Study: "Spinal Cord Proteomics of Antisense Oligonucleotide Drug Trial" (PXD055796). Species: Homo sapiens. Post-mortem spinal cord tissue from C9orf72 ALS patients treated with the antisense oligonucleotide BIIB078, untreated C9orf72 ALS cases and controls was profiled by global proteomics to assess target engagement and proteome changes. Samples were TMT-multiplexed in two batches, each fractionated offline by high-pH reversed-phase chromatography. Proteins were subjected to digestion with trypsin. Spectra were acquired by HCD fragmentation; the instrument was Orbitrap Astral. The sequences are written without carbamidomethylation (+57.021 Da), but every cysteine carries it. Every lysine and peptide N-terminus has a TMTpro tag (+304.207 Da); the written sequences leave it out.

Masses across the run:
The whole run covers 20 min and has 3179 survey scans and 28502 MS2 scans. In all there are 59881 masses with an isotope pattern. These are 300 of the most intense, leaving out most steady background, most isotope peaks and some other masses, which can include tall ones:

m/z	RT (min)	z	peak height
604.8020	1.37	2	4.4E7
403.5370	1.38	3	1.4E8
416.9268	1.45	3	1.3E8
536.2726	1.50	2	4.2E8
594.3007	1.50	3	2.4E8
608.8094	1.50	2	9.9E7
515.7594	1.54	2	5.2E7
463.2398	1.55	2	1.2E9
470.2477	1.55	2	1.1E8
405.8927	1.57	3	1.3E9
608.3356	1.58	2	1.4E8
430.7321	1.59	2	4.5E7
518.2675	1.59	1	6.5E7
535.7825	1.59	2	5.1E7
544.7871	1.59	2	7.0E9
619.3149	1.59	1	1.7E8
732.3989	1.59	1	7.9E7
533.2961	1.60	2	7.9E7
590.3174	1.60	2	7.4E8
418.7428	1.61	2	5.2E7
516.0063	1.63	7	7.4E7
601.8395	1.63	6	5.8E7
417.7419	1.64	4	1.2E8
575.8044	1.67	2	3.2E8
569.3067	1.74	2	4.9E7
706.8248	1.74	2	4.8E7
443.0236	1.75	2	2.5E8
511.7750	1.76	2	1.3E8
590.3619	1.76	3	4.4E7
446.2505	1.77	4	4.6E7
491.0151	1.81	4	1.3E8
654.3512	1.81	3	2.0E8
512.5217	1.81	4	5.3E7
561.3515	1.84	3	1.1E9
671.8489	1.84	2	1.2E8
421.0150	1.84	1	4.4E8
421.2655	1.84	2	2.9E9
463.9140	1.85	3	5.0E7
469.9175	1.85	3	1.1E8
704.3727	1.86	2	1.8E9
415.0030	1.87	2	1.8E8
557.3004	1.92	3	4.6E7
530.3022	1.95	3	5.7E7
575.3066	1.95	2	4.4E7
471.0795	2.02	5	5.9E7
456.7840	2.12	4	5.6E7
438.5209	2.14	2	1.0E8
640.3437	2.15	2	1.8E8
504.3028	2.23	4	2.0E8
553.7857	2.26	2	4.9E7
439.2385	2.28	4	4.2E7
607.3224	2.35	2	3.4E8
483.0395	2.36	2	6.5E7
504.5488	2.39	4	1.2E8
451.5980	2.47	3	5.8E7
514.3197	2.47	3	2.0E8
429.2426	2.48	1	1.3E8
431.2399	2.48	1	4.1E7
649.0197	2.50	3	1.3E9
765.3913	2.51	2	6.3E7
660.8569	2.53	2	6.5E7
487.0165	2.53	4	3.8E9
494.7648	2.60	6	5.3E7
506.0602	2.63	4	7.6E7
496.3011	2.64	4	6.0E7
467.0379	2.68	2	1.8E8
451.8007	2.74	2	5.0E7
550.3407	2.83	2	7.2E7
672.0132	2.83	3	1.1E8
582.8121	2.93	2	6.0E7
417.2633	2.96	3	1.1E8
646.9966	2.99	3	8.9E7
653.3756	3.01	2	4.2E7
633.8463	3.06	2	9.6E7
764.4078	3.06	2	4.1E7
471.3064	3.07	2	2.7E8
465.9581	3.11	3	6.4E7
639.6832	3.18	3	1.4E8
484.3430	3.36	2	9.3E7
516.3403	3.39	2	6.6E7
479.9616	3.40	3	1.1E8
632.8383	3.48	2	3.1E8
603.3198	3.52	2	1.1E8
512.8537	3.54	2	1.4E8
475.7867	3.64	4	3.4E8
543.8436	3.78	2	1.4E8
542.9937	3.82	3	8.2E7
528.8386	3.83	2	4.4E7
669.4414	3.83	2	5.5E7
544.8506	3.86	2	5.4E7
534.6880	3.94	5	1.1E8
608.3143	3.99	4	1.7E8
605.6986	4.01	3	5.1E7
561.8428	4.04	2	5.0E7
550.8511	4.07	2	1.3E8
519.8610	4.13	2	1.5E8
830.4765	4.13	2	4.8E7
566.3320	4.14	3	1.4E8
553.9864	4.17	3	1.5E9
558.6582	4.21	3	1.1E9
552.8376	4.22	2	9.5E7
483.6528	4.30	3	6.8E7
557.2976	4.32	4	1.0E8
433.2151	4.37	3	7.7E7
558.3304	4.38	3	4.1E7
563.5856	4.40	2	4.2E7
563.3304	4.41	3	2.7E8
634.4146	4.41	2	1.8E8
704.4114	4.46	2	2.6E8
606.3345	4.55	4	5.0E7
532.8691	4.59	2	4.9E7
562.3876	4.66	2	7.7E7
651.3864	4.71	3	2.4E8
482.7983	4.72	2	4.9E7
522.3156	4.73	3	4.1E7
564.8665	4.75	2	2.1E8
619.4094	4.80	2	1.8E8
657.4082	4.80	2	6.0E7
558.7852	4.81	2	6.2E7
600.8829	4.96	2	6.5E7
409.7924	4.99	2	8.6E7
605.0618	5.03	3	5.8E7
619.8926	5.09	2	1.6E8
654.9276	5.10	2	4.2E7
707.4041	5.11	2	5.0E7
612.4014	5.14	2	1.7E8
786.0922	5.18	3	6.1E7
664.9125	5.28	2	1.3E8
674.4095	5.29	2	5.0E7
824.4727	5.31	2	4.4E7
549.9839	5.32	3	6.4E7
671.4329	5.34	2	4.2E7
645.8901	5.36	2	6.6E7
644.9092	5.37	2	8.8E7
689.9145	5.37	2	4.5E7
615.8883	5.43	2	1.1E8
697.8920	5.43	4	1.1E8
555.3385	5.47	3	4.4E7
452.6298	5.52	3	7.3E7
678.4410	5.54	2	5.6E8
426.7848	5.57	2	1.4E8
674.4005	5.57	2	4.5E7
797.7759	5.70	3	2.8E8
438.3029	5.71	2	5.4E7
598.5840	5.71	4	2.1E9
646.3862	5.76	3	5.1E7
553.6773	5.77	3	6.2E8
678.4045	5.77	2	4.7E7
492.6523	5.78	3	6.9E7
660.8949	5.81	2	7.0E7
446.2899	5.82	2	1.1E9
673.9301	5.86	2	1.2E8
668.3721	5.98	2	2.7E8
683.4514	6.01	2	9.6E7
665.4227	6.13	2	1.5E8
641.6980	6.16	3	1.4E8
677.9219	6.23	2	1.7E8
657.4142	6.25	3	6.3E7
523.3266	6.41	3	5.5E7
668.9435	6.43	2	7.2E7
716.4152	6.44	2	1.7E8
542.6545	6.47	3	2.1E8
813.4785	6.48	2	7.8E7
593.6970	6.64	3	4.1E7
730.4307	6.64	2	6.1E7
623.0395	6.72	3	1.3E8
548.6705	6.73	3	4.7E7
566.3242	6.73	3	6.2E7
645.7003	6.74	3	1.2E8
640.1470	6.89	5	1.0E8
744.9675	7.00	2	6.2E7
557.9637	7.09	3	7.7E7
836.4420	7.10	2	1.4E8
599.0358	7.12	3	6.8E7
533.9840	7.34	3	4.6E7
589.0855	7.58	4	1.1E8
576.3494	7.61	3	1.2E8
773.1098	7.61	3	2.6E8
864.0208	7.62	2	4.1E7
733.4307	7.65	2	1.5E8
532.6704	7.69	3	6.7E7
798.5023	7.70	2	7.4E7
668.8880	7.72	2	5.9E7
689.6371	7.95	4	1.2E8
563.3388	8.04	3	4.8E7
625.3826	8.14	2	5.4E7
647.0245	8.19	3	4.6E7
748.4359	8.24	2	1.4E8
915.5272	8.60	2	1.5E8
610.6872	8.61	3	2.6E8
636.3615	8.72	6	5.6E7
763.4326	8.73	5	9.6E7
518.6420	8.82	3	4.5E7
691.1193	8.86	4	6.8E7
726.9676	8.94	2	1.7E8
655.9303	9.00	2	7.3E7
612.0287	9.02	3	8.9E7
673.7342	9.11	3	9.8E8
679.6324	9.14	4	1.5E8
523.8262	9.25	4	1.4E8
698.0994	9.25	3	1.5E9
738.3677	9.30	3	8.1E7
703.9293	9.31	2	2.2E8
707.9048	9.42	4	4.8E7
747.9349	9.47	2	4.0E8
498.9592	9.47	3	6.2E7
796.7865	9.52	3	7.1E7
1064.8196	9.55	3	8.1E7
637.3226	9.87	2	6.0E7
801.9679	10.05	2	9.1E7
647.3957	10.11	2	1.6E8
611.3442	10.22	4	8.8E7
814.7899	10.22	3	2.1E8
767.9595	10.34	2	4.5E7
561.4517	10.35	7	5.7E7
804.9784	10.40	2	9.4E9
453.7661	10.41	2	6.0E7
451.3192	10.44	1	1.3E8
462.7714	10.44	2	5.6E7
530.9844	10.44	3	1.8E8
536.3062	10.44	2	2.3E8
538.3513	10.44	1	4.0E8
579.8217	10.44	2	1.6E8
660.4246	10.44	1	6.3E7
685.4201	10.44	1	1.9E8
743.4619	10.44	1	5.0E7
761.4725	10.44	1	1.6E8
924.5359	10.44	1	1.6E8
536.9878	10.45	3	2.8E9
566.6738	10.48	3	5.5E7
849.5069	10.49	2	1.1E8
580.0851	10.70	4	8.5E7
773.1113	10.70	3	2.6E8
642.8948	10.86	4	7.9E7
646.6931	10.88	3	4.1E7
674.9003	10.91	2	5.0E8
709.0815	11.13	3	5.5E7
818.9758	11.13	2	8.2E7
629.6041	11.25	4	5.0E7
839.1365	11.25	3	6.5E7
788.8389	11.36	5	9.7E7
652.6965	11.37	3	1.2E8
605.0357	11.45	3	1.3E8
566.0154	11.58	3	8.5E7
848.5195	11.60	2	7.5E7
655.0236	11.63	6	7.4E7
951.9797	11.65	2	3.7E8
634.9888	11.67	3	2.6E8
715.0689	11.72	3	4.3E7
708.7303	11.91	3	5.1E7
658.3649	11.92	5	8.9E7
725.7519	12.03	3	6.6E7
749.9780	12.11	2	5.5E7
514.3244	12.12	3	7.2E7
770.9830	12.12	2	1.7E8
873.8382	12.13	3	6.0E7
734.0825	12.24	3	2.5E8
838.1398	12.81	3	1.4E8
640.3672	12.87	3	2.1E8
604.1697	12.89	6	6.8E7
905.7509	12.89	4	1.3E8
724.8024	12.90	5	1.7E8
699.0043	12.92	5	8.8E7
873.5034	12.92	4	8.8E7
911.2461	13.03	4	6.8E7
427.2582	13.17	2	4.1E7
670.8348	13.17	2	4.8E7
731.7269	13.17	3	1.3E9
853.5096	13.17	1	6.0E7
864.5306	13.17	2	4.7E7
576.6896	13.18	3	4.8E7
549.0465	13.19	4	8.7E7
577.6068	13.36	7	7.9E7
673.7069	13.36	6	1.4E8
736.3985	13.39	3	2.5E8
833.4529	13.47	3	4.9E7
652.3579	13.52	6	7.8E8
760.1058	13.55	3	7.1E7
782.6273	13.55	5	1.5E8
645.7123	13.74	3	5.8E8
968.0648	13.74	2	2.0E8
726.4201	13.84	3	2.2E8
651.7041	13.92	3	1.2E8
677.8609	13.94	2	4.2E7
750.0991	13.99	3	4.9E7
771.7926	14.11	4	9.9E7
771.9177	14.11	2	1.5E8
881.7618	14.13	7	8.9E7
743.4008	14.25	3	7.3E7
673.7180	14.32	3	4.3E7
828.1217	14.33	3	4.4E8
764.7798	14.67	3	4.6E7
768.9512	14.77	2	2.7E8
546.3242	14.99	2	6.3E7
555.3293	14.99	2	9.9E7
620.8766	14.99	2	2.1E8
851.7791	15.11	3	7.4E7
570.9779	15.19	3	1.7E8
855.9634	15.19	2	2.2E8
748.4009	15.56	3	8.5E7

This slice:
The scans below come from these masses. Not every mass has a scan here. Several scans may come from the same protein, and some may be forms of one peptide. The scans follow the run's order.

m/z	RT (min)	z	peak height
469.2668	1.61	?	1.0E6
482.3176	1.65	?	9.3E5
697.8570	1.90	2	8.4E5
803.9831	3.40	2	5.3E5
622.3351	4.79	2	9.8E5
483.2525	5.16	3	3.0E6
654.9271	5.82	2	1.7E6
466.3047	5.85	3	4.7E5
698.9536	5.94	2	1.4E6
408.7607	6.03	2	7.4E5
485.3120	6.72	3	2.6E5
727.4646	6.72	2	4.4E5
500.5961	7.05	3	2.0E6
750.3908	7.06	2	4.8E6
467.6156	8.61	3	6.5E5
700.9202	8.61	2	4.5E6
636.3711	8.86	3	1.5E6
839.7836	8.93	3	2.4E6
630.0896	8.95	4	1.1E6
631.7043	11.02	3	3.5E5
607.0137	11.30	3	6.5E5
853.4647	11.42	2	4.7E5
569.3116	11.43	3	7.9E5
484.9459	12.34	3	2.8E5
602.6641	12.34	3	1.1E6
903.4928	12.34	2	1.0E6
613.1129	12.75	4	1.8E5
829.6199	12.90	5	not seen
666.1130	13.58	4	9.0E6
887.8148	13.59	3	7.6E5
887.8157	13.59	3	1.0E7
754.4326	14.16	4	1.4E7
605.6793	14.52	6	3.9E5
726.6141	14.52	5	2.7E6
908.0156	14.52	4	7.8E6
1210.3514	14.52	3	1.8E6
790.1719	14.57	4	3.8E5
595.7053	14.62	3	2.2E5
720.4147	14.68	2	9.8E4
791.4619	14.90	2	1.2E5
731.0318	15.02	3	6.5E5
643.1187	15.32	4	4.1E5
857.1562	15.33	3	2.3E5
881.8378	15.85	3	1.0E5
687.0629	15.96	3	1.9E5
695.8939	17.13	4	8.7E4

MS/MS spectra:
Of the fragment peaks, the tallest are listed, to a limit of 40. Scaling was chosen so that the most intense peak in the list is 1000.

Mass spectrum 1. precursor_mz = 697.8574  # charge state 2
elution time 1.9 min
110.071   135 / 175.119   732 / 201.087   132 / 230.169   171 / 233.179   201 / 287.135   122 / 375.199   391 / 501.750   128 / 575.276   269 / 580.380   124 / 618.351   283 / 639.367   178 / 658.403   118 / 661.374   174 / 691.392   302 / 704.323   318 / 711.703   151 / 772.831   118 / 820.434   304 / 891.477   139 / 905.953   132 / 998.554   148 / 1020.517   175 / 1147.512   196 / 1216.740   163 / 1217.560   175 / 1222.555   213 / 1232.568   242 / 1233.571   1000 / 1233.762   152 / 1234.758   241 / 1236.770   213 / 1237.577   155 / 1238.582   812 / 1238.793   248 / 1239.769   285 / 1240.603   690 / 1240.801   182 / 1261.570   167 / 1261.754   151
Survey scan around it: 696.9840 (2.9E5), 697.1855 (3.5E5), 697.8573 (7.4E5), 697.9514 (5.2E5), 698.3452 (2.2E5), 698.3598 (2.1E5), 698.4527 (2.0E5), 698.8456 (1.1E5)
Candidate: GSLEEAEAER
Estimated confidence: almost certain
From: Anillin (ANLN, Q9NQW6)
Interpreted peaks: 175.119 = y1+, 287.135 = y2-NH3+, 375.199 = y3+, 575.276 = y5+, 691.392 = b4+, 704.323 = y6+, 820.434 = b5+, 891.477 = b6+, 1020.517 = b7+

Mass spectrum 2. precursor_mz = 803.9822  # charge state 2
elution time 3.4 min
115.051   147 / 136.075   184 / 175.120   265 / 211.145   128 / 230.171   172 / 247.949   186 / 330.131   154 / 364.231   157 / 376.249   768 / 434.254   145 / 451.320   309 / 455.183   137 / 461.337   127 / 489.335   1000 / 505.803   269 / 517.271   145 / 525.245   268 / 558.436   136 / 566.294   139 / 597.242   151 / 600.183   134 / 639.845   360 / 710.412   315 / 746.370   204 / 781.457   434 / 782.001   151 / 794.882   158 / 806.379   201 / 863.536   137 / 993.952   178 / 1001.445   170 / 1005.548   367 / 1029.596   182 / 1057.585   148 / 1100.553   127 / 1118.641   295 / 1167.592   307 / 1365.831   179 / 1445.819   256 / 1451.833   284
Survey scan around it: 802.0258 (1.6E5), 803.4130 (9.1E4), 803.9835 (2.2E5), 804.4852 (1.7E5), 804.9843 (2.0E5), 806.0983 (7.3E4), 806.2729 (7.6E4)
Candidate: ALIHSACVK
Estimated confidence: almost certain
From: Quinone oxidoreductase (CRYZ, Q08257)
Interpreted peaks: 376.249 = b1+, 451.320 = y1+, 461.337 = a2+, 489.335 = b2+, 710.412 = y3+, 781.457 = y4+, 1005.548 = y6+, 1057.585 = b7+, 1118.641 = y7+

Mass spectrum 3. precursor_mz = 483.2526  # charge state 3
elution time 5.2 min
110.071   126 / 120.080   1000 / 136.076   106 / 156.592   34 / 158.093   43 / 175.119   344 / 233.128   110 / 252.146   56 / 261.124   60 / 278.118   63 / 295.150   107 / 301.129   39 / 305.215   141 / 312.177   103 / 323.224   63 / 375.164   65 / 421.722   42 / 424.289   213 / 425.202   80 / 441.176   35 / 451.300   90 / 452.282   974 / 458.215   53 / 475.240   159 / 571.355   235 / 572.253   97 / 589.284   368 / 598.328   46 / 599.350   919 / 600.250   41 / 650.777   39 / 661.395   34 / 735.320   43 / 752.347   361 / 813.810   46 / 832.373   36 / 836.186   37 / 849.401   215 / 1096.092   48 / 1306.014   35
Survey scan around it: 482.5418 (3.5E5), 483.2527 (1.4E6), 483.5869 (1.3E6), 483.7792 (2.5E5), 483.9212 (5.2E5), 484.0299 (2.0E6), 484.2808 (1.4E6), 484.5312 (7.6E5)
Candidate: FFPYNYHR
Estimated confidence: almost certain
From: PDZ domain-containing protein 11 (PDZD11, Q5EBL8)
Interpreted peaks: 110.071 = imm(H), 120.080 = imm(F), 136.076 = imm(Y), 156.592 = y2++, 158.093 = y1-NH3+, 175.119 = y1+, 233.128 = internal-PY-CO, 261.124 = internal-PY, 301.129 = internal-YH, 305.215 = tag ion, 312.177 = y2+, 375.164 = internal-PYN, 424.289 = a1+, 425.202 = y6++, 441.176 = internal-YNY, 452.282 = b1+, 458.215 = y3-NH3+, 475.240 = y3+, 571.355 = a2+, 572.253 = y4-NH3+, 589.284 = y4+, 599.350 = b2+, 735.320 = y5-NH3+, 752.347 = y5+, 832.373 = y6-NH3+, 849.401 = y6+

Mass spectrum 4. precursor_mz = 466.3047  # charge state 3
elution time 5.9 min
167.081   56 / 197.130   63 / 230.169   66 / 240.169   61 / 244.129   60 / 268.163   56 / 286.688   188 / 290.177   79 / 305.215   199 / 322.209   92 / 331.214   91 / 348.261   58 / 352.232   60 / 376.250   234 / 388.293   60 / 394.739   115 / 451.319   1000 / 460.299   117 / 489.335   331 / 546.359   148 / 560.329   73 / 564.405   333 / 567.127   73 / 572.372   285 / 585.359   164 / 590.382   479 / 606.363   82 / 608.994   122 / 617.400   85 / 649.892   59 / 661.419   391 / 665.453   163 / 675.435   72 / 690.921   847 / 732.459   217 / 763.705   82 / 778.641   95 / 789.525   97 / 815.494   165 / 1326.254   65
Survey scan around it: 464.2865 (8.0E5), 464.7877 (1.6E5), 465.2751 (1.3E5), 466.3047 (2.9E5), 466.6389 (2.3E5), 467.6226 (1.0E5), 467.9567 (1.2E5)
Candidate: AITAATLK
Estimated confidence: almost certain
From: Spectrin beta chain, erythrocytic (SPTB, P11277)
Interpreted peaks: 244.129 = internal-TAA, 305.215 = tag ion, 348.261 = a1+, 376.250 = b1+, 451.319 = y1+, 460.299 = precursor-H2O+++, 489.335 = b2+, 564.405 = y2+, 572.372 = b3-H2O+, 590.382 = b3+, 661.419 = b4+, 665.453 = y3+, 732.459 = b5+, 789.525 = y5-H2O+, 815.494 = b6-H2O+

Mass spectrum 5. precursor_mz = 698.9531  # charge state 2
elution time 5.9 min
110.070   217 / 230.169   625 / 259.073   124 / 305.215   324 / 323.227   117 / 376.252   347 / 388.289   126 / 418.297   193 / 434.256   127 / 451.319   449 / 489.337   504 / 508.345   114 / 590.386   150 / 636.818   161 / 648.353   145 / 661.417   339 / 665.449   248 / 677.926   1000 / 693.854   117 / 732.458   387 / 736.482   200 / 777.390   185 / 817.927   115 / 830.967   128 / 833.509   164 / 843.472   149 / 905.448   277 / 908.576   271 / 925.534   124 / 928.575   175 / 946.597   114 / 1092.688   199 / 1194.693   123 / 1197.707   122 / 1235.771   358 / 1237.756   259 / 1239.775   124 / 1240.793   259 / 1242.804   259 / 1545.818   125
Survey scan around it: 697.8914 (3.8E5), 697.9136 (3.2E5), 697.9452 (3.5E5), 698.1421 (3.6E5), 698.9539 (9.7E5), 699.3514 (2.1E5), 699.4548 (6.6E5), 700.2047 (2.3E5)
Same neutral mass as scan 4, at another charge and at about the same time. Recurring here: that scan's b1+, b2+, b3+, b4+, b5+, y1+ and y3+.
Candidate: AITAATLK
Estimated confidence: almost certain
From: Spectrin beta chain, erythrocytic (SPTB, P11277)
Interpreted peaks: 305.215 = tag ion, 376.252 = b1+, 451.319 = y1+, 489.337 = b2+, 590.386 = b3+, 661.417 = b4+, 665.449 = y3+, 732.458 = b5+, 736.482 = y4+, 833.509 = b6+, 908.576 = y6+, 928.575 = b7-H2O+, 946.597 = b7+

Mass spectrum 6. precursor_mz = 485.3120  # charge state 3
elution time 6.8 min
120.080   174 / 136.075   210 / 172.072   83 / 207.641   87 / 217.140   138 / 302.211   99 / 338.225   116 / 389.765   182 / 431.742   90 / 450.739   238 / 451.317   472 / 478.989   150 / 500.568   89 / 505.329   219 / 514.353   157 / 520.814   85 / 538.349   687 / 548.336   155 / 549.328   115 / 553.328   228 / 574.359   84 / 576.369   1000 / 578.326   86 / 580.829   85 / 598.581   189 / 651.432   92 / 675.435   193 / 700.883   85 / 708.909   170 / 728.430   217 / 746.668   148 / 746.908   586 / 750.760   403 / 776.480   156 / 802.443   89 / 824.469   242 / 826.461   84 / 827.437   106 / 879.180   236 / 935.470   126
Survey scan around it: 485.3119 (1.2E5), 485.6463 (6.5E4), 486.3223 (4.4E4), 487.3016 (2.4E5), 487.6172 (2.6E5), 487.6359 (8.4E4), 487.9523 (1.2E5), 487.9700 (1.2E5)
Candidate: SLAVQLSK
Estimated confidence: almost certain
From: ATPase GET3 (GET3, O43681)
Interpreted peaks: 451.317 = y1+, 505.329 = b2+, 538.349 = y2+, 576.369 = b3+, 651.432 = y3+, 675.435 = b4+

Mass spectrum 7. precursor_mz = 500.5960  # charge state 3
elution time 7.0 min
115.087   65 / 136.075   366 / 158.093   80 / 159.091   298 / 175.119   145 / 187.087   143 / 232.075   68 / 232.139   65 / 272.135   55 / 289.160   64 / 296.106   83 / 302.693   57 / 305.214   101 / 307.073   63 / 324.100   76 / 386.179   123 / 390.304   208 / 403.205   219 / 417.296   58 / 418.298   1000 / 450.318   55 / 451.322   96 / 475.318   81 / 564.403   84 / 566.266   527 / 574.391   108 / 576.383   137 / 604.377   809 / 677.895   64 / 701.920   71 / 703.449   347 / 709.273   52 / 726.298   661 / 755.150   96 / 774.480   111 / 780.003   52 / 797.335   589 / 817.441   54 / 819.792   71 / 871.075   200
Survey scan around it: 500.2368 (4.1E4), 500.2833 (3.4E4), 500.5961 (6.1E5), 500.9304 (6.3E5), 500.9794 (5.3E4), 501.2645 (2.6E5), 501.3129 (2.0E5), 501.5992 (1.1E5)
Candidate: LWVACYNGGR
Estimated confidence: almost certain
From: Regucalcin (RGN, Q15493)
Interpreted peaks: 136.075 = imm(Y), 158.093 = y1-NH3+, 159.091 = imm(W), 175.119 = y1+, 232.075 = internal-AC, 232.139 = y2+, 272.135 = y3-NH3+, 289.160 = y3+, 296.106 = internal-CY-CO, 305.214 = tag ion, 324.100 = internal-CY, 386.179 = y4-NH3+, 390.304 = a1+, 403.205 = y4+, 418.298 = b1+, 566.266 = y5+, 576.383 = a2+, 604.377 = b2+, 703.449 = b3+, 709.273 = y6-NH3+, 726.298 = y6+, 774.480 = b4+, 797.335 = y7+

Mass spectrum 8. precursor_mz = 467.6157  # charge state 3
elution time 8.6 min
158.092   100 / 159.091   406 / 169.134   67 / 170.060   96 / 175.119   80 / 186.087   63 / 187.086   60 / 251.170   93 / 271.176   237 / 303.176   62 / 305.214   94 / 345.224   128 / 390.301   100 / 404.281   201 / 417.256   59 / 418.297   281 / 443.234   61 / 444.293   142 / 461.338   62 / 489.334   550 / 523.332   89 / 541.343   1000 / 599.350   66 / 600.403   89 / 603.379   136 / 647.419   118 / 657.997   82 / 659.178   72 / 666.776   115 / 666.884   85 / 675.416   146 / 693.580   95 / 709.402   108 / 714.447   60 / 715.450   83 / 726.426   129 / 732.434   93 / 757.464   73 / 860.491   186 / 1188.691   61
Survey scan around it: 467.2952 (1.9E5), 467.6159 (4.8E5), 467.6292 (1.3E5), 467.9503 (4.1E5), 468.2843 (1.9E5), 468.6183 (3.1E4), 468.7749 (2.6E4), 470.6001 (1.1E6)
Candidate: LAWGQPVGLR
Estimated confidence: almost certain
From: Glutamine--tRNA ligase (QARS1, P47897)
Interpreted peaks: 158.092 = y1-NH3+, 159.091 = imm(W), 175.119 = y1+, 186.087 = internal-GQ, 271.176 = y5++, 305.214 = tag ion, 345.224 = y3+, 390.301 = a1+, 418.297 = b1+, 444.293 = y4+, 461.338 = a2+, 489.334 = b2+, 541.343 = y5+, 647.419 = a3+, 675.416 = b3+, 709.402 = y7-NH3+, 726.426 = y7+, 732.434 = b4+, 860.491 = b5+

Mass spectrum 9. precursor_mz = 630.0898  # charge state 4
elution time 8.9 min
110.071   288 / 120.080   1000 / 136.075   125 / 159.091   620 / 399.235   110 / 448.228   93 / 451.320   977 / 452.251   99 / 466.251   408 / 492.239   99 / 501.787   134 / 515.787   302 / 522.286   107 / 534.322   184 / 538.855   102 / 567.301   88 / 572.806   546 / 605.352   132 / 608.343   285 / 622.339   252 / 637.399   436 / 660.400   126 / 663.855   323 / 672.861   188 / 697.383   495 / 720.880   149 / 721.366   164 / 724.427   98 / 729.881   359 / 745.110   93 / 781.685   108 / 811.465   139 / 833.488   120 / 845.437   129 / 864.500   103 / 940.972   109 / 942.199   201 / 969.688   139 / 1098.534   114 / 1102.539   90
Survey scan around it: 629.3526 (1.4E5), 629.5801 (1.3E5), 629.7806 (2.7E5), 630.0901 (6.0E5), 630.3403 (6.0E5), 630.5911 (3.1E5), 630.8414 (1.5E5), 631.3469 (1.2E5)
Candidate: TAGYPHVNVTNFTSSWK
Estimated confidence: almost certain
From: Spectrin beta chain, erythrocytic (SPTB, P11277)
Interpreted peaks: 110.071 = imm(H), 120.080 = imm(F), 136.075 = imm(Y), 159.091 = imm(W), 448.228 = internal-PHVN, 451.320 = y1+, 466.251 = b6++, 515.787 = b7++, 534.322 = b3+, 572.806 = b8++, 622.339 = b9++, 637.399 = y2+, 663.855 = b10-H2O++, 672.861 = b10++, 697.383 = b4+, 720.880 = b11-H2O++, 721.366 = b11-NH3++, 724.427 = y3+, 729.881 = b11++, 811.465 = y4+, 845.437 = b13-NH3++, 940.972 = b15++

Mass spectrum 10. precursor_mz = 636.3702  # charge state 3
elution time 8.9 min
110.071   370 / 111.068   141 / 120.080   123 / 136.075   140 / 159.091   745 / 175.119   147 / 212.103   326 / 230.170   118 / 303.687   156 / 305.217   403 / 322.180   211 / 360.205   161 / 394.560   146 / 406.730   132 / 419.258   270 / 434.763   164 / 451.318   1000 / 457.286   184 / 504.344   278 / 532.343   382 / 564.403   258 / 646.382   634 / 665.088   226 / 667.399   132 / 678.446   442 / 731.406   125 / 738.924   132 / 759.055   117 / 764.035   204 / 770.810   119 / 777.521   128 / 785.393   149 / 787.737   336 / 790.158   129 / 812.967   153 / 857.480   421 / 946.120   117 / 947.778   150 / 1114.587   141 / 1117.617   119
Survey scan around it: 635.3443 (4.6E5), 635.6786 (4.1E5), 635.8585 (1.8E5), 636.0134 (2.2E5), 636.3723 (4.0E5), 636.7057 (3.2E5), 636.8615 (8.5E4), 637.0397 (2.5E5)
Candidate: NINPNWSVNIK
Estimated confidence: almost certain
From: Serine/threonine-protein kinase DCLK2 (DCLK2, Q8N568)
Interpreted peaks: 159.091 = imm(W), 212.103 = internal-NP, 305.217 = tag ion, 419.258 = b1+, 451.318 = y1+, 504.344 = a2+, 532.343 = b2+, 564.403 = y2+, 646.382 = b3+, 678.446 = y3+, 777.521 = y4+, 857.480 = b5+

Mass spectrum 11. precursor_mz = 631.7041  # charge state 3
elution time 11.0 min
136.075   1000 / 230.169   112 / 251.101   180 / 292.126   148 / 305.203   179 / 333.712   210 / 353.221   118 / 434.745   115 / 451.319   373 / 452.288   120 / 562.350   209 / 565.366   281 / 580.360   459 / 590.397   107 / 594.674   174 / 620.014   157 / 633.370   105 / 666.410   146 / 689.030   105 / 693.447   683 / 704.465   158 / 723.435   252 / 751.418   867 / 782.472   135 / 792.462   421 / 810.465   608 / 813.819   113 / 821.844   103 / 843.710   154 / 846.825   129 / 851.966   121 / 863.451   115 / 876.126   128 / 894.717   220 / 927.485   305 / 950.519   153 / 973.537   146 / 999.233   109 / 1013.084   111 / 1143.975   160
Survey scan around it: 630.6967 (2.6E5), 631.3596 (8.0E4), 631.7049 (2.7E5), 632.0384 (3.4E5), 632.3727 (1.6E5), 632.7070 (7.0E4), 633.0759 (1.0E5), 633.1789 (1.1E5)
Candidate: FLTGSYQVLEK
Estimated confidence: almost certain
From: Arf-GAP with GTPase, ANK repeat and PH domain-containing protein 2 (AGAP2, Q99490)
Interpreted peaks: 136.075 = imm(Y), 251.101 = internal-SY, 292.126 = internal-YQ, 451.319 = y1+, 452.288 = b1+, 562.350 = y2-H2O+, 565.366 = b2+, 580.360 = y2+, 666.410 = b3+, 693.447 = y3+, 723.435 = b4+, 782.472 = a5+, 792.462 = b5-H2O+, 810.465 = b5+, 973.537 = b6+

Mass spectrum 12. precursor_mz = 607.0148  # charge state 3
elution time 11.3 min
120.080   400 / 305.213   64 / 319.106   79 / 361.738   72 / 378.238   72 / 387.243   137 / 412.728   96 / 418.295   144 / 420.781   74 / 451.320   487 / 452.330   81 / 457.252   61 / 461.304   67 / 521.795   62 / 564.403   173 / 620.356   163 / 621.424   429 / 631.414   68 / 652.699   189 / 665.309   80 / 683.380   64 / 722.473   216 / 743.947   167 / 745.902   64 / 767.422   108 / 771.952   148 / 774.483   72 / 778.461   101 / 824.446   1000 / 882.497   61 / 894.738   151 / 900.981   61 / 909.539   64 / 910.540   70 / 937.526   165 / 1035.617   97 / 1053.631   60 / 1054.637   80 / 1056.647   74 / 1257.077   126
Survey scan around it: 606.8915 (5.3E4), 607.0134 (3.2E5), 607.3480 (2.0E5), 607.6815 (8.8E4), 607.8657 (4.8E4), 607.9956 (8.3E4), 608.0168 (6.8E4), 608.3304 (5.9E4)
Candidate: LSDFGLCTGLK
Estimated confidence: almost certain
From: Serine/threonine-protein kinase 38 (STK38, Q15208) (or a close relative)
Interpreted peaks: 120.080 = imm(F), 305.213 = tag ion, 319.106 = internal-CTG, 361.738 = y4++, 418.295 = b1+, 451.320 = y1+, 564.403 = y2+, 620.356 = b3+, 621.424 = y3+, 722.473 = y4+, 767.422 = b4+, 824.446 = b5+, 882.497 = y5+, 909.539 = a6+, 910.540 = a6+ M+1, 937.526 = b6+

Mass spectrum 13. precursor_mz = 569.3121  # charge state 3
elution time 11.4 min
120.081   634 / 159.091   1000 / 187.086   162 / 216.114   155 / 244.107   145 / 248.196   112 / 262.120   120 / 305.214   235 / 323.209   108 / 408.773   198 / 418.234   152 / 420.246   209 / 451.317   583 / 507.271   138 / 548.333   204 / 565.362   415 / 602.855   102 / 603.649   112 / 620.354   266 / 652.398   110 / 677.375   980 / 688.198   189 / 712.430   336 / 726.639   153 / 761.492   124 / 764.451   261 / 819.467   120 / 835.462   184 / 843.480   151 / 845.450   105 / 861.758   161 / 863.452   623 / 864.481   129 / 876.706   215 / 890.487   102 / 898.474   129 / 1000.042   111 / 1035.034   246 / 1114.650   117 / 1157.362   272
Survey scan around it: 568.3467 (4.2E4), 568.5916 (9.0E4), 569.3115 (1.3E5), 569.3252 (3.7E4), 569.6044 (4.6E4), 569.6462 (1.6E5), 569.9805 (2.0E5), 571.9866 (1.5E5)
Candidate: DSLGWMFNK
Estimated confidence: almost certain
From: Testican-1 (SPOCK1, Q08629)
Interpreted peaks: 120.081 = imm(F), 159.091 = imm(W), 216.114 = internal-GW-CO, 244.107 = internal-GW, 262.120 = internal-FN, 305.214 = tag ion, 451.317 = y1+, 507.271 = b2+, 548.333 = y2-NH3+, 565.362 = y2+, 620.354 = b3+, 677.375 = b4+, 712.430 = y3+, 835.462 = a5+, 845.450 = b5-H2O+, 863.452 = b5+

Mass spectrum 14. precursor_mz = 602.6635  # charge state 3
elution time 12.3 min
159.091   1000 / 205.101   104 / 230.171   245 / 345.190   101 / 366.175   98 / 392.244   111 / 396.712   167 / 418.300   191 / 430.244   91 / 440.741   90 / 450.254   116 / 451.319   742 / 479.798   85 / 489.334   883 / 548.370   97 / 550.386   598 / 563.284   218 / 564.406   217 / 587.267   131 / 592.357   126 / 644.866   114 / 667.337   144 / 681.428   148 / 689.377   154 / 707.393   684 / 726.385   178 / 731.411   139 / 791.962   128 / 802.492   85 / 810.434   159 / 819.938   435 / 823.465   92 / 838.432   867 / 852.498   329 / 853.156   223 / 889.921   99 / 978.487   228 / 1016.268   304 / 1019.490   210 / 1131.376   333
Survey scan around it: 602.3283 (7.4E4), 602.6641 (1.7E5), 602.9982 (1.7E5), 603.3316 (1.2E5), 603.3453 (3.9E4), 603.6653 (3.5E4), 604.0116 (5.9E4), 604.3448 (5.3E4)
Candidate: SISDMWTMVK
Estimated confidence: almost certain
From: Nuclear pore complex protein Nup93 (NUP93, Q8N1F7)
Interpreted peaks: 159.091 = imm(W), 392.244 = b1+, 451.319 = y1+, 550.386 = y2+, 592.357 = b3+, 681.428 = y3+, 689.377 = b4-H2O+, 707.393 = b4+, 810.434 = a5+, 838.432 = b5+

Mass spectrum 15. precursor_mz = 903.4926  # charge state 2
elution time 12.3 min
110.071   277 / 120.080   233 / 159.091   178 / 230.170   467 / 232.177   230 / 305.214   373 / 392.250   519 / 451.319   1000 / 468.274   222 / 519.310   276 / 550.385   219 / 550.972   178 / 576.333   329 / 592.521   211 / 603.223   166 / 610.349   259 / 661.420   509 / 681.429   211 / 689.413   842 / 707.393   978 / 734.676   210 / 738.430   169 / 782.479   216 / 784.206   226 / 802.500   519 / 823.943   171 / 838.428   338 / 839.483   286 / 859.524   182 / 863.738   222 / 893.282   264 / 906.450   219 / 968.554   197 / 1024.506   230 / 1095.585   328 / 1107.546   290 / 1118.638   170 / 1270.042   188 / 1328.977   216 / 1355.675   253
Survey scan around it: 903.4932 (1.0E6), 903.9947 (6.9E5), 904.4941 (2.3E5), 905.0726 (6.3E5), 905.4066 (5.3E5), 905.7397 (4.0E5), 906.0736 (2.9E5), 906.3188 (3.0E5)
Same neutral mass as scan 14, in a different charge state and at about the same time. Recurring here: scan 14's b1+, b4+, b5+, y1+, y2+ and y3+.
Candidate: SISDMWTMVK
Estimated confidence: almost certain
From: Nuclear pore complex protein Nup93 (NUP93, Q8N1F7)
Interpreted peaks: 159.091 = imm(W), 305.214 = tag ion, 392.250 = b1+, 451.319 = y1+, 550.385 = y2+, 681.429 = y3+, 707.393 = b4+, 782.479 = y4+, 838.428 = b5+, 968.554 = y5+, 1024.506 = b6+, 1107.546 = b7-H2O+, 1355.675 = b9+

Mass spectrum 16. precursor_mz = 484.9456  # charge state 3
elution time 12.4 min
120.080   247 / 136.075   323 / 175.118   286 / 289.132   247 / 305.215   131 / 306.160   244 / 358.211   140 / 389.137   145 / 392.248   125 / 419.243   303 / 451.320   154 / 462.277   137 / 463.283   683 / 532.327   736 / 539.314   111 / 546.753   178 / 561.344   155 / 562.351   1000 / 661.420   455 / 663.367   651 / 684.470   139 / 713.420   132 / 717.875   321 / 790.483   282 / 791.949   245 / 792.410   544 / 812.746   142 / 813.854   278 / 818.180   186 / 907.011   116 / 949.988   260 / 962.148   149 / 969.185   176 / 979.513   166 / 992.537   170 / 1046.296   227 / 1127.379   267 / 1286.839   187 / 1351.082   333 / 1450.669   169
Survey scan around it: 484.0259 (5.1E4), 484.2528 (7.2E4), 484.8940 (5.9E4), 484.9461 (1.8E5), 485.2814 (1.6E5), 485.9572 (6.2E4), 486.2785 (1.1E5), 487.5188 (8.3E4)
Candidate: SAVVEMLIMR
Estimated confidence: almost certain
From: Scaffold protein ILK (ILK, Q13418)
Interpreted peaks: 175.118 = y1+, 289.132 = y2-NH3+, 305.215 = tag ion, 306.160 = y2+, 392.248 = b1+, 419.243 = y3+, 463.283 = b2+, 532.327 = y4+, 562.351 = b3+, 661.420 = b4+, 663.367 = y5+, 792.410 = y6+

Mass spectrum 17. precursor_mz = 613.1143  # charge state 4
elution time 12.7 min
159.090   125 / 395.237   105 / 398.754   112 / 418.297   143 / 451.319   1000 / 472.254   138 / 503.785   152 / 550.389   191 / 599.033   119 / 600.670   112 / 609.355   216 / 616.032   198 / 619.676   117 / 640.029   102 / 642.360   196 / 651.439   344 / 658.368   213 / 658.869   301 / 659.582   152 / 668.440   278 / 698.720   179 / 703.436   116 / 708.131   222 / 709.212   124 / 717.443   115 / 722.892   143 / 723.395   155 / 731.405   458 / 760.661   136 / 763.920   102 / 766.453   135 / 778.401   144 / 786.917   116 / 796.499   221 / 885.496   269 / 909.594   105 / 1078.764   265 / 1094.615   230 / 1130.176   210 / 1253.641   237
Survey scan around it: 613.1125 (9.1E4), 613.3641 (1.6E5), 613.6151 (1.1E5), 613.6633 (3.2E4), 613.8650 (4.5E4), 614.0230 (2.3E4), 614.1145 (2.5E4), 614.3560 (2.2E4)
Candidate: LLHQLGFSDEQILTVK
Estimated confidence: almost certain
From: Ubiquitin carboxyl-terminal hydrolase 24 (USP24, Q9UPU5)
Interpreted peaks: 398.754 = b4++, 418.297 = b1+, 451.319 = y1+, 550.389 = y2+, 651.439 = y3+, 658.368 = b9++, 658.869 = b9++ M+1, 668.440 = b3+, 722.892 = b10++, 723.395 = b10++ M+1, 778.401 = b11-NH3++, 786.917 = b11++, 796.499 = b4+, 909.594 = b5+

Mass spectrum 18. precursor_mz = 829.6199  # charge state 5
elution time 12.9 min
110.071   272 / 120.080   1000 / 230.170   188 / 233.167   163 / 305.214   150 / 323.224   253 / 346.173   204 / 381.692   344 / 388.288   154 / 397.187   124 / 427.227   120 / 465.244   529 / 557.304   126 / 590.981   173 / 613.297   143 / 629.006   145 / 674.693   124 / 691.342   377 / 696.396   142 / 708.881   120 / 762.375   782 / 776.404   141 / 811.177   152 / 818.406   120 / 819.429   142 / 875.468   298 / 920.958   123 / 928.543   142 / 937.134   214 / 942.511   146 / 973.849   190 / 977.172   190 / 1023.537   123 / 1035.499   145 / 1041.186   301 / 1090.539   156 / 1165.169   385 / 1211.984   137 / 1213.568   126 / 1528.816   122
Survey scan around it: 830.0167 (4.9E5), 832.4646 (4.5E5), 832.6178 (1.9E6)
Candidate: unknown

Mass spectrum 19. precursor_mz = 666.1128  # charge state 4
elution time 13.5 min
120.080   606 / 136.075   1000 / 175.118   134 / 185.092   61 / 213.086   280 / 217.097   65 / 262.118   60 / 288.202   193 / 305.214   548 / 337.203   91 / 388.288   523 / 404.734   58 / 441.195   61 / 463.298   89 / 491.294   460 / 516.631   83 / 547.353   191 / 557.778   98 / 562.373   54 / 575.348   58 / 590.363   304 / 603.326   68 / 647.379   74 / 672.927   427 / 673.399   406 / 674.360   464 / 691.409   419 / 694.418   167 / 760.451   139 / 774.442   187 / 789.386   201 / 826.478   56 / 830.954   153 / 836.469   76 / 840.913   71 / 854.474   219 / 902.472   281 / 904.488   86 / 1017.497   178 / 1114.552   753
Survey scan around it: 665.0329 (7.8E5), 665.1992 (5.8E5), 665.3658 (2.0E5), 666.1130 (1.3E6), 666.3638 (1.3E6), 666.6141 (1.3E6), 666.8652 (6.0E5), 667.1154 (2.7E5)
Candidate: WVTYFNKPDIDAWELR
Estimated confidence: almost certain
From: Cytochrome c oxidase subunit 5A, mitochondrial (COX5A, P20674)
Interpreted peaks: 120.080 = imm(F), 136.075 = imm(Y), 175.118 = y1+, 185.092 = internal-PD-CO, 213.086 = internal-PD, 262.118 = internal-FN, 288.202 = y2+, 305.214 = tag ion, 441.195 = internal-PDID, 463.298 = a1+, 491.294 = b1+, 547.353 = internal-NK, 557.778 = y9++, 562.373 = a2+, 590.363 = b2+, 603.326 = y4+, 673.399 = b3-H2O+, 674.360 = y5+, 691.409 = b3+, 694.418 = internal-FNK, 774.442 = b7++, 789.386 = y6+, 826.478 = a4+, 830.954 = y11++, 836.469 = b4-H2O+, 854.474 = b4+, 902.472 = y7+, 904.488 = y12++, 1017.497 = y8+, 1114.552 = y9+

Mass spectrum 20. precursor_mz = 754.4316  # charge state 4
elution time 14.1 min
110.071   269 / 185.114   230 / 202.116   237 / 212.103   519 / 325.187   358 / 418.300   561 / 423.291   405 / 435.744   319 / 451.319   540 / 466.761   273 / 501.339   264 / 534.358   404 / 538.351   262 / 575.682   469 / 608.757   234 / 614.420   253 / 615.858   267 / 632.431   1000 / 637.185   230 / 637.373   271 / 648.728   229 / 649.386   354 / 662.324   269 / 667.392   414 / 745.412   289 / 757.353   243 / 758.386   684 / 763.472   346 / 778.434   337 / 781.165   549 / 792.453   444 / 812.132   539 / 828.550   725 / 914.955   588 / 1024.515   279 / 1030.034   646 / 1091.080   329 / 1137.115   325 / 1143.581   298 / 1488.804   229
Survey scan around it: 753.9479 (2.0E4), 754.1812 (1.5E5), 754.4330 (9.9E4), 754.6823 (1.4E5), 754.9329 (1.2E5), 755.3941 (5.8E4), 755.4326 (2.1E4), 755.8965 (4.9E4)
Candidate: no reliable match

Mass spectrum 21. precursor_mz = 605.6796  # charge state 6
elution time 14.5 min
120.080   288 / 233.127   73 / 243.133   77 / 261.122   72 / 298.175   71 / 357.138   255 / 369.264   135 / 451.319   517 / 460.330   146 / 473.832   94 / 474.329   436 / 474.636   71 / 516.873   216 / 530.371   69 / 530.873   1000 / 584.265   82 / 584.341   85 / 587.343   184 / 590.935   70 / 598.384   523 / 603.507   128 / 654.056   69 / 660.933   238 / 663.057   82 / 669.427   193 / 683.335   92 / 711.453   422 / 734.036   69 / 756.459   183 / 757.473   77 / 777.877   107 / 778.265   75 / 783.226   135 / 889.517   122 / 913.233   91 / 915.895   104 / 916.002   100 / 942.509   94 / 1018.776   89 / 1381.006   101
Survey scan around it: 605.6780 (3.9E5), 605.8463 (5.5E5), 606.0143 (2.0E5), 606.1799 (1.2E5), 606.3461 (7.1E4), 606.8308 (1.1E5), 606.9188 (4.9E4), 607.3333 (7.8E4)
Candidate: KPLLPYTPGSDVAGVIEAVGDNASAFK
Estimated confidence: highly likely
From: Quinone oxidoreductase (CRYZ, Q08257)
Interpreted peaks: 120.080 = imm(F), 233.127 = internal-PY-CO, 243.133 = internal-IE, 261.122 = internal-PY, 357.138 = internal-PGSD, 369.264 = b1++, 451.319 = y1+, 474.329 = b3++, 530.873 = b4++, 584.341 = internal-PLLPY, 598.384 = y2+, 660.933 = b6++, 669.427 = y3+, 711.453 = b7++, 756.459 = y4+, 889.517 = b11++

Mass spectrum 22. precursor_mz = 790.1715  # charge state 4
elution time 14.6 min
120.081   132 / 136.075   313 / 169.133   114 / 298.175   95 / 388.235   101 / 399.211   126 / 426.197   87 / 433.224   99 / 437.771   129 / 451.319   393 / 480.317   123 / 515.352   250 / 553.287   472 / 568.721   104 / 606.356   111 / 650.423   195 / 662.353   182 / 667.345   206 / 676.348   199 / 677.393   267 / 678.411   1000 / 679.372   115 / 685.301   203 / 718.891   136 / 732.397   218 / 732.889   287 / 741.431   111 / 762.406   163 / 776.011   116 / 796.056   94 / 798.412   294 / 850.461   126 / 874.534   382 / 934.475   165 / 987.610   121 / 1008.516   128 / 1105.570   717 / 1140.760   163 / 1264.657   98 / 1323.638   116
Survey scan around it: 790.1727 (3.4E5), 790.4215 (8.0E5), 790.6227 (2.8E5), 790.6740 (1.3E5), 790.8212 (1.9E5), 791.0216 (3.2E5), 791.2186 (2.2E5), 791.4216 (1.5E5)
Candidate: PLYPVIYDSNGVVLSMPPIINGDHSR
Estimated confidence: highly likely
From: Phenylalanine--tRNA ligase beta subunit (FARSB, Q9NSD9)
Interpreted peaks: 136.075 = imm(Y), 399.211 = y3+, 515.352 = b2+, 553.287 = y10++, 650.423 = a3+, 678.411 = b3+, 685.301 = y6+, 874.534 = b5+, 987.610 = b6+, 1008.516 = y9+, 1105.570 = y10+, 1323.638 = y12+

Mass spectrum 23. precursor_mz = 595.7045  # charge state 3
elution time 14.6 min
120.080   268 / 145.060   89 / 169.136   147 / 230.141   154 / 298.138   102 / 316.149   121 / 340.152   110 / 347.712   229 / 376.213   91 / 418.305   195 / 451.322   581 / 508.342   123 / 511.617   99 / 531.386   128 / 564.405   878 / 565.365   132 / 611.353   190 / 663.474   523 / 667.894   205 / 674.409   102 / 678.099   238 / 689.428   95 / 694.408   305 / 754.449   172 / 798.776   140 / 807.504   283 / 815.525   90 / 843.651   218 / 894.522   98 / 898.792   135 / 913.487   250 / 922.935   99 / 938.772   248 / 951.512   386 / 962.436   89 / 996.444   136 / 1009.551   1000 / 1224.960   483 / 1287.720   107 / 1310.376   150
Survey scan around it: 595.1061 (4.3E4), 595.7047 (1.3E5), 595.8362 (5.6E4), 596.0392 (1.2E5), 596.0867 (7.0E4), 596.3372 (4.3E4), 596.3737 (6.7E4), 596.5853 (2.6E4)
Candidate: LFEISDIVIK
Estimated confidence: almost certain
From: Phenylalanine--tRNA ligase beta subunit (FARSB, Q9NSD9)
Interpreted peaks: 120.080 = imm(F), 298.138 = internal-ISD-H2O, 316.149 = internal-ISD, 418.305 = b1+, 451.322 = y1+, 564.405 = y2+, 565.365 = b2+, 663.474 = y3+, 694.408 = b3+, 807.504 = b4+, 894.522 = b5+, 1009.551 = b6+

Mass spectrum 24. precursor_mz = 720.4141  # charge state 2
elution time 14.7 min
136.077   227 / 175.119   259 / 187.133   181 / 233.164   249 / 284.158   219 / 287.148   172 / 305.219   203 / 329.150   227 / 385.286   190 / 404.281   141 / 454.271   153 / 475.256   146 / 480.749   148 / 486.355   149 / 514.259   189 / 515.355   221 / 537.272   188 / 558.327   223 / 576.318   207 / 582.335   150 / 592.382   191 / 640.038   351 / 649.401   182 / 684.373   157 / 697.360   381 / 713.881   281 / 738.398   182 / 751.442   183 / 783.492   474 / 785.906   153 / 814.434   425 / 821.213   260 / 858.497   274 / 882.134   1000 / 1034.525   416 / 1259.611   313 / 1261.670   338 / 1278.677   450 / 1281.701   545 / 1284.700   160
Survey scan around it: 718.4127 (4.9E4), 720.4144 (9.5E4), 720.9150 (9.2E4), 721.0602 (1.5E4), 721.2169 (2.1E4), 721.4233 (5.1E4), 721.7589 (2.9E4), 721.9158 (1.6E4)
Candidate: PLLDDFLFR
Estimated confidence: more likely than not
From: Ubiquitin carboxyl-terminal hydrolase 24 (USP24, Q9UPU5), if the peptide is right
Interpreted peaks: 175.119 = y1+, 515.355 = b2+, 582.335 = y4+, 697.360 = y5+, 858.497 = b5+

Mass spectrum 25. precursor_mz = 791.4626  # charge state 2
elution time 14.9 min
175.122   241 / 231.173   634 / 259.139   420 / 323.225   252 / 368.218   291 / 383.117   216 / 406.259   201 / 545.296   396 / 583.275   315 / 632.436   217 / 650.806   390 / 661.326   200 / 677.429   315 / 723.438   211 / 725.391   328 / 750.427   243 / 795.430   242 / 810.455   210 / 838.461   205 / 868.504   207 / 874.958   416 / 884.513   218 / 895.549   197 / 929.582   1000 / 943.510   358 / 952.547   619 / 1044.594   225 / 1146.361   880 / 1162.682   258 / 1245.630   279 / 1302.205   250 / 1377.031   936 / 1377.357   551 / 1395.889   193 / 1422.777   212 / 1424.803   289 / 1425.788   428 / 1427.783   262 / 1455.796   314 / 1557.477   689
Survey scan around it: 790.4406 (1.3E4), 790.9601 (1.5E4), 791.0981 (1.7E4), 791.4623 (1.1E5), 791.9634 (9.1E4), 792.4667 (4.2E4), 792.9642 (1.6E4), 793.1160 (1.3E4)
Candidate: SFDALLIELTR
Estimated confidence: about even
From: Serine/threonine-protein kinase DCLK2 (DCLK2, Q8N568), if the peptide is right
Interpreted peaks: 175.122 = y1+, 259.139 = y2-NH3+, 725.391 = b4+, 838.461 = b5+

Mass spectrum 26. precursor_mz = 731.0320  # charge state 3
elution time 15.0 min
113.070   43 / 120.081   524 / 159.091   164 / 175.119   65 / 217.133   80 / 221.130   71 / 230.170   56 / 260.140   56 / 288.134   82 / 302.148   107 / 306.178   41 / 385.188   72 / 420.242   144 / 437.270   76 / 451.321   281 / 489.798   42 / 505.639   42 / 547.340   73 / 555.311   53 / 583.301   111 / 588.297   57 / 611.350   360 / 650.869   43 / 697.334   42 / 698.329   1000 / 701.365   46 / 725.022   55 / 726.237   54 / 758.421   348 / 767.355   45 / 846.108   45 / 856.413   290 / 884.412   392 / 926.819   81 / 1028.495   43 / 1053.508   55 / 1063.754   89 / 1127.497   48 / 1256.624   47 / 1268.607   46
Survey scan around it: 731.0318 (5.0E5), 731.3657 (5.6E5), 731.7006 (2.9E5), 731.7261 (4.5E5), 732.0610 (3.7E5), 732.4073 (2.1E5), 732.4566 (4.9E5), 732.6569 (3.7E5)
Candidate: DYDWPFGTFFCK
Estimated confidence: almost certain
From: Apelin receptor (APLNR, P35414)
Interpreted peaks: 120.081 = imm(F), 159.091 = imm(W), 302.148 = internal-PFG, 306.178 = y2++, 420.242 = b1+, 451.321 = y1+, 555.311 = a2+, 583.301 = b2+, 611.350 = y2+, 697.334 = internal-PFGTFF, 698.329 = b3+, 725.022 = precursor-H2O+++, 758.421 = y3+, 856.413 = a4+, 884.412 = b4+, 1268.607 = b8-H2O+

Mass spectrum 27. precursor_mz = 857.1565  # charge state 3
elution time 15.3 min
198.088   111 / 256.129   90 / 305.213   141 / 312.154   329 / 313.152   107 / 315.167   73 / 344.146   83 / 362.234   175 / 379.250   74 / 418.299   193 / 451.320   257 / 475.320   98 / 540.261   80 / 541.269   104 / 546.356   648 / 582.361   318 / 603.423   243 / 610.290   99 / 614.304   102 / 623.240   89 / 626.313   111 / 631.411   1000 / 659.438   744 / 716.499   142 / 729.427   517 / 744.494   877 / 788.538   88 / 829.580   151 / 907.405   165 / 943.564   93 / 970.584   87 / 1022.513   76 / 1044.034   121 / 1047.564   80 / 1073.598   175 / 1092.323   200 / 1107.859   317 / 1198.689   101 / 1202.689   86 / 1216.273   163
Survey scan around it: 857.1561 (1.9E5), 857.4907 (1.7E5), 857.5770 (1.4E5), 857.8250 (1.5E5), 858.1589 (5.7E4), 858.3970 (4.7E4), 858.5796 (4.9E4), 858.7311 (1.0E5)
Candidate: GIAIPVDLDSQVNTLFMK
Estimated confidence: almost certain
From: Inositol 1,4,5-trisphosphate-gated calcium channel ITPR2 (ITPR2, Q14571)
Interpreted peaks: 305.213 = tag ion, 312.154 = internal-PVD, 315.167 = internal-SQV, 344.146 = internal-DLD, 362.234 = b1+, 451.320 = y1+, 475.320 = b2+, 546.356 = b3+, 582.361 = y2+, 659.438 = b4+, 729.427 = y3+, 943.564 = y5+, 970.584 = b7+, 1198.689 = b9+

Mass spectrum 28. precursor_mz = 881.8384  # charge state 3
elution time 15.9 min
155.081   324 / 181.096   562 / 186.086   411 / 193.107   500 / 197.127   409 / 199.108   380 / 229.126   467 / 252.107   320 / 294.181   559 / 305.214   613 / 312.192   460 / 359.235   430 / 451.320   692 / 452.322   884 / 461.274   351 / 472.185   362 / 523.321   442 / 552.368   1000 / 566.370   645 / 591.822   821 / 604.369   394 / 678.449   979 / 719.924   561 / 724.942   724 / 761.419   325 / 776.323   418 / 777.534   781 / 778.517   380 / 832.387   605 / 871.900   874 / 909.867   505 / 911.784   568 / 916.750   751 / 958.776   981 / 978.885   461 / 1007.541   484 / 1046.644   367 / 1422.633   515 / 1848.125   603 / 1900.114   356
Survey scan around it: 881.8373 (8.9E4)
Candidate: FLLVGQTMPTLLDEDLTK selected as M+1
Estimated confidence: less likely
From: Ubiquitin carboxyl-terminal hydrolase 24 (USP24, Q9UPU5), if the peptide is right
Interpreted peaks: 305.214 = tag ion, 451.320 = y1+, 552.368 = y2+, 678.449 = b3+, 777.534 = b4+, 1007.541 = y6-NH3+

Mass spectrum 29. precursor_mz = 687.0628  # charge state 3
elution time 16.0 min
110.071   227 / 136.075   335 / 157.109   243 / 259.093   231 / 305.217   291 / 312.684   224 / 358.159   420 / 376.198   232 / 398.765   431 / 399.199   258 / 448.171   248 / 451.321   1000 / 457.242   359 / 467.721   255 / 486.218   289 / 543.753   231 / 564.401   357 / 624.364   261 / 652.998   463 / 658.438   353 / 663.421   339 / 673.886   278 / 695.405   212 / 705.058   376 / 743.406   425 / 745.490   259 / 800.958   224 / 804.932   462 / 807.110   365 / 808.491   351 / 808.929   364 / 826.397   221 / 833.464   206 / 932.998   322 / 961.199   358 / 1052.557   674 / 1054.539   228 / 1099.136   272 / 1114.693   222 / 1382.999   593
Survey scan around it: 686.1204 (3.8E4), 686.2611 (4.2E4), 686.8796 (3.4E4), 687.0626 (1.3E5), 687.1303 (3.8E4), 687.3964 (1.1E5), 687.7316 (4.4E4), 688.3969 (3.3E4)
Candidate: YVGALEDMLQALK
Estimated confidence: almost certain
From: Vesicle transport protein USE1 (USE1, Q9NZ43)
Interpreted peaks: 136.075 = imm(Y), 305.217 = tag ion, 358.159 = internal-LED, 451.321 = y1+, 564.401 = y2+, 624.364 = b3+, 673.886 = y9-H2O++, 695.405 = b4+, 745.490 = y4-H2O+, 808.491 = b5+, 1052.557 = b7+

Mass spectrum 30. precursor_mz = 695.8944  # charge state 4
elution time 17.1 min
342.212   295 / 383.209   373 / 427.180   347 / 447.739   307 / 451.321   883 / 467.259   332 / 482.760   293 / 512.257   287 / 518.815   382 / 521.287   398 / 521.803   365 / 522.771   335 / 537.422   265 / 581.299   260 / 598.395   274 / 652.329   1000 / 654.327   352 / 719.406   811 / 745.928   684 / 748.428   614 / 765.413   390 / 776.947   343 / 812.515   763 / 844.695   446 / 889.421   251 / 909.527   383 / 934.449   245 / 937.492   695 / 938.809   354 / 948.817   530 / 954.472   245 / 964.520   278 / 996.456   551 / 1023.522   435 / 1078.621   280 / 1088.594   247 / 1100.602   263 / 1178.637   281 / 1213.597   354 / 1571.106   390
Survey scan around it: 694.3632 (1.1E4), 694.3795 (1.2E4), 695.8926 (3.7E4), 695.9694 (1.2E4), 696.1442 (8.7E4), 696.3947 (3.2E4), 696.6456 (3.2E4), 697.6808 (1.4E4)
Candidate: TDMIQALGGVEGILEHTLFK
Estimated confidence: highly likely
From: Pre-mRNA-processing-splicing factor 8 (PRPF8, Q6P2Q9)
Interpreted peaks: 451.321 = y1+, 521.287 = b2+, 598.395 = y2+, 652.329 = b3+, 745.928 = y10++, 765.413 = b4+, 812.515 = y4+, 964.520 = b6+, 1078.621 = y6+

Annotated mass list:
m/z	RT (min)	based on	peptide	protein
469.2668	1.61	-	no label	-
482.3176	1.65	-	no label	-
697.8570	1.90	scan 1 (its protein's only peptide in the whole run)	GSLEEAEAER	ANLN (rests on one peptide)
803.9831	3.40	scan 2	ALIHSACVK	CRYZ
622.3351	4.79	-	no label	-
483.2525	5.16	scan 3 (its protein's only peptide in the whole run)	FFPYNYHR	PDZD11 (rests on one peptide)
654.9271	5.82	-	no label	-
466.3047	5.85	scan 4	AITAATLK	SPTB
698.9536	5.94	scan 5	AITAATLK	SPTB
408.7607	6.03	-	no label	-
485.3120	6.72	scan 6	SLAVQLSK	GET3
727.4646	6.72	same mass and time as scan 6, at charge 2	SLAVQLSK	GET3
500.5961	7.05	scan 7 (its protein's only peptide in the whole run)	LWVACYNGGR	RGN (rests on one peptide)
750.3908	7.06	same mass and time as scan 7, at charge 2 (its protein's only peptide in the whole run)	LWVACYNGGR	RGN (rests on one peptide)
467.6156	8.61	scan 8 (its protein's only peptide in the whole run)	LAWGQPVGLR	QARS1 (rests on one peptide)
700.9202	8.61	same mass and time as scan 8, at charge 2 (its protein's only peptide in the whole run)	LAWGQPVGLR	QARS1 (rests on one peptide)
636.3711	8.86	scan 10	NINPNWSVNIK	DCLK2
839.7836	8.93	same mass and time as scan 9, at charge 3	TAGYPHVNVTNFTSSWK	SPTB
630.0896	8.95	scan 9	TAGYPHVNVTNFTSSWK	SPTB
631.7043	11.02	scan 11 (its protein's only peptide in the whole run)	FLTGSYQVLEK	AGAP2 (rests on one peptide)
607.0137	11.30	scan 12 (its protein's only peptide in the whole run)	LSDFGLCTGLK	STK38 (or a close relative) (rests on one peptide)
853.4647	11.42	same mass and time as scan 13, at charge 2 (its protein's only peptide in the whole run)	DSLGWMFNK	SPOCK1 (rests on one peptide)
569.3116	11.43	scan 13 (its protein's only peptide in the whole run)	DSLGWMFNK	SPOCK1 (rests on one peptide)
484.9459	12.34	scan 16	SAVVEMLIMR	ILK
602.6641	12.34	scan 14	SISDMWTMVK	NUP93
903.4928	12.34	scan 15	SISDMWTMVK	NUP93
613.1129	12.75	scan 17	LLHQLGFSDEQILTVK	USP24
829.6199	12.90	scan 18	no label	-
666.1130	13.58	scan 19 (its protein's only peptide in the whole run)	WVTYFNKPDIDAWELR	COX5A (rests on one peptide)
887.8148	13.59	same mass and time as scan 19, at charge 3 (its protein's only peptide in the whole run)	WVTYFNKPDIDAWELR	COX5A (rests on one peptide)
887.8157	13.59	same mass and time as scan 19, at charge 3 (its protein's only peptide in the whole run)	WVTYFNKPDIDAWELR	COX5A (rests on one peptide)
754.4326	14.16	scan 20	no label	-
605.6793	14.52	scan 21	KPLLPYTPGSDVAGVIEAVGDNASAFK	CRYZ
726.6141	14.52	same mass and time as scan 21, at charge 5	KPLLPYTPGSDVAGVIEAVGDNASAFK	CRYZ
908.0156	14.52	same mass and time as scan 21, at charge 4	KPLLPYTPGSDVAGVIEAVGDNASAFK	CRYZ
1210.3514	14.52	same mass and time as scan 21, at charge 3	KPLLPYTPGSDVAGVIEAVGDNASAFK	CRYZ
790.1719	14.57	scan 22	PLYPVIYDSNGVVLSMPPIINGDHSR	FARSB
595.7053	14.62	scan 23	LFEISDIVIK	FARSB
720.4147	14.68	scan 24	PLLDDFLFR (uncertain)	USP24, if the peptide is right
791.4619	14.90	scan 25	SFDALLIELTR (only a guess)	DCLK2, if the peptide is right
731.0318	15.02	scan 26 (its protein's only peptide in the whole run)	DYDWPFGTFFCK	APLNR (rests on one peptide)
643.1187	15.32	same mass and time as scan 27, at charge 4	GIAIPVDLDSQVNTLFMK	ITPR2
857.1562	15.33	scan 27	GIAIPVDLDSQVNTLFMK	ITPR2
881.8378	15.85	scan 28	FLLVGQTMPTLLDEDLTK selected as M+1 (only a guess)	USP24, if the peptide is right
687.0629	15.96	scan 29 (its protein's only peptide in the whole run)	YVGALEDMLQALK	USE1 (rests on one peptide)
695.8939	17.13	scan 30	TDMIQALGGVEGILEHTLFK	PRPF8

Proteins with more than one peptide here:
- Scans 2 and 21: 2 peptides of Quinone oxidoreductase (CRYZ, Q08257). These scans cover residues 62-88 and 139-147 of its 329 residues.
- Scans 4, 5 and 9: 2 peptides of Spectrin beta chain, erythrocytic (SPTB, P11277). These scans cover residues 187-203 and 586-593 of its 2137 residues.
- Scans 22 and 23: 2 peptides of Phenylalanine--tRNA ligase beta subunit (FARSB, Q9NSD9). These scans cover residues 218-243 and 474-483 of its 589 residues.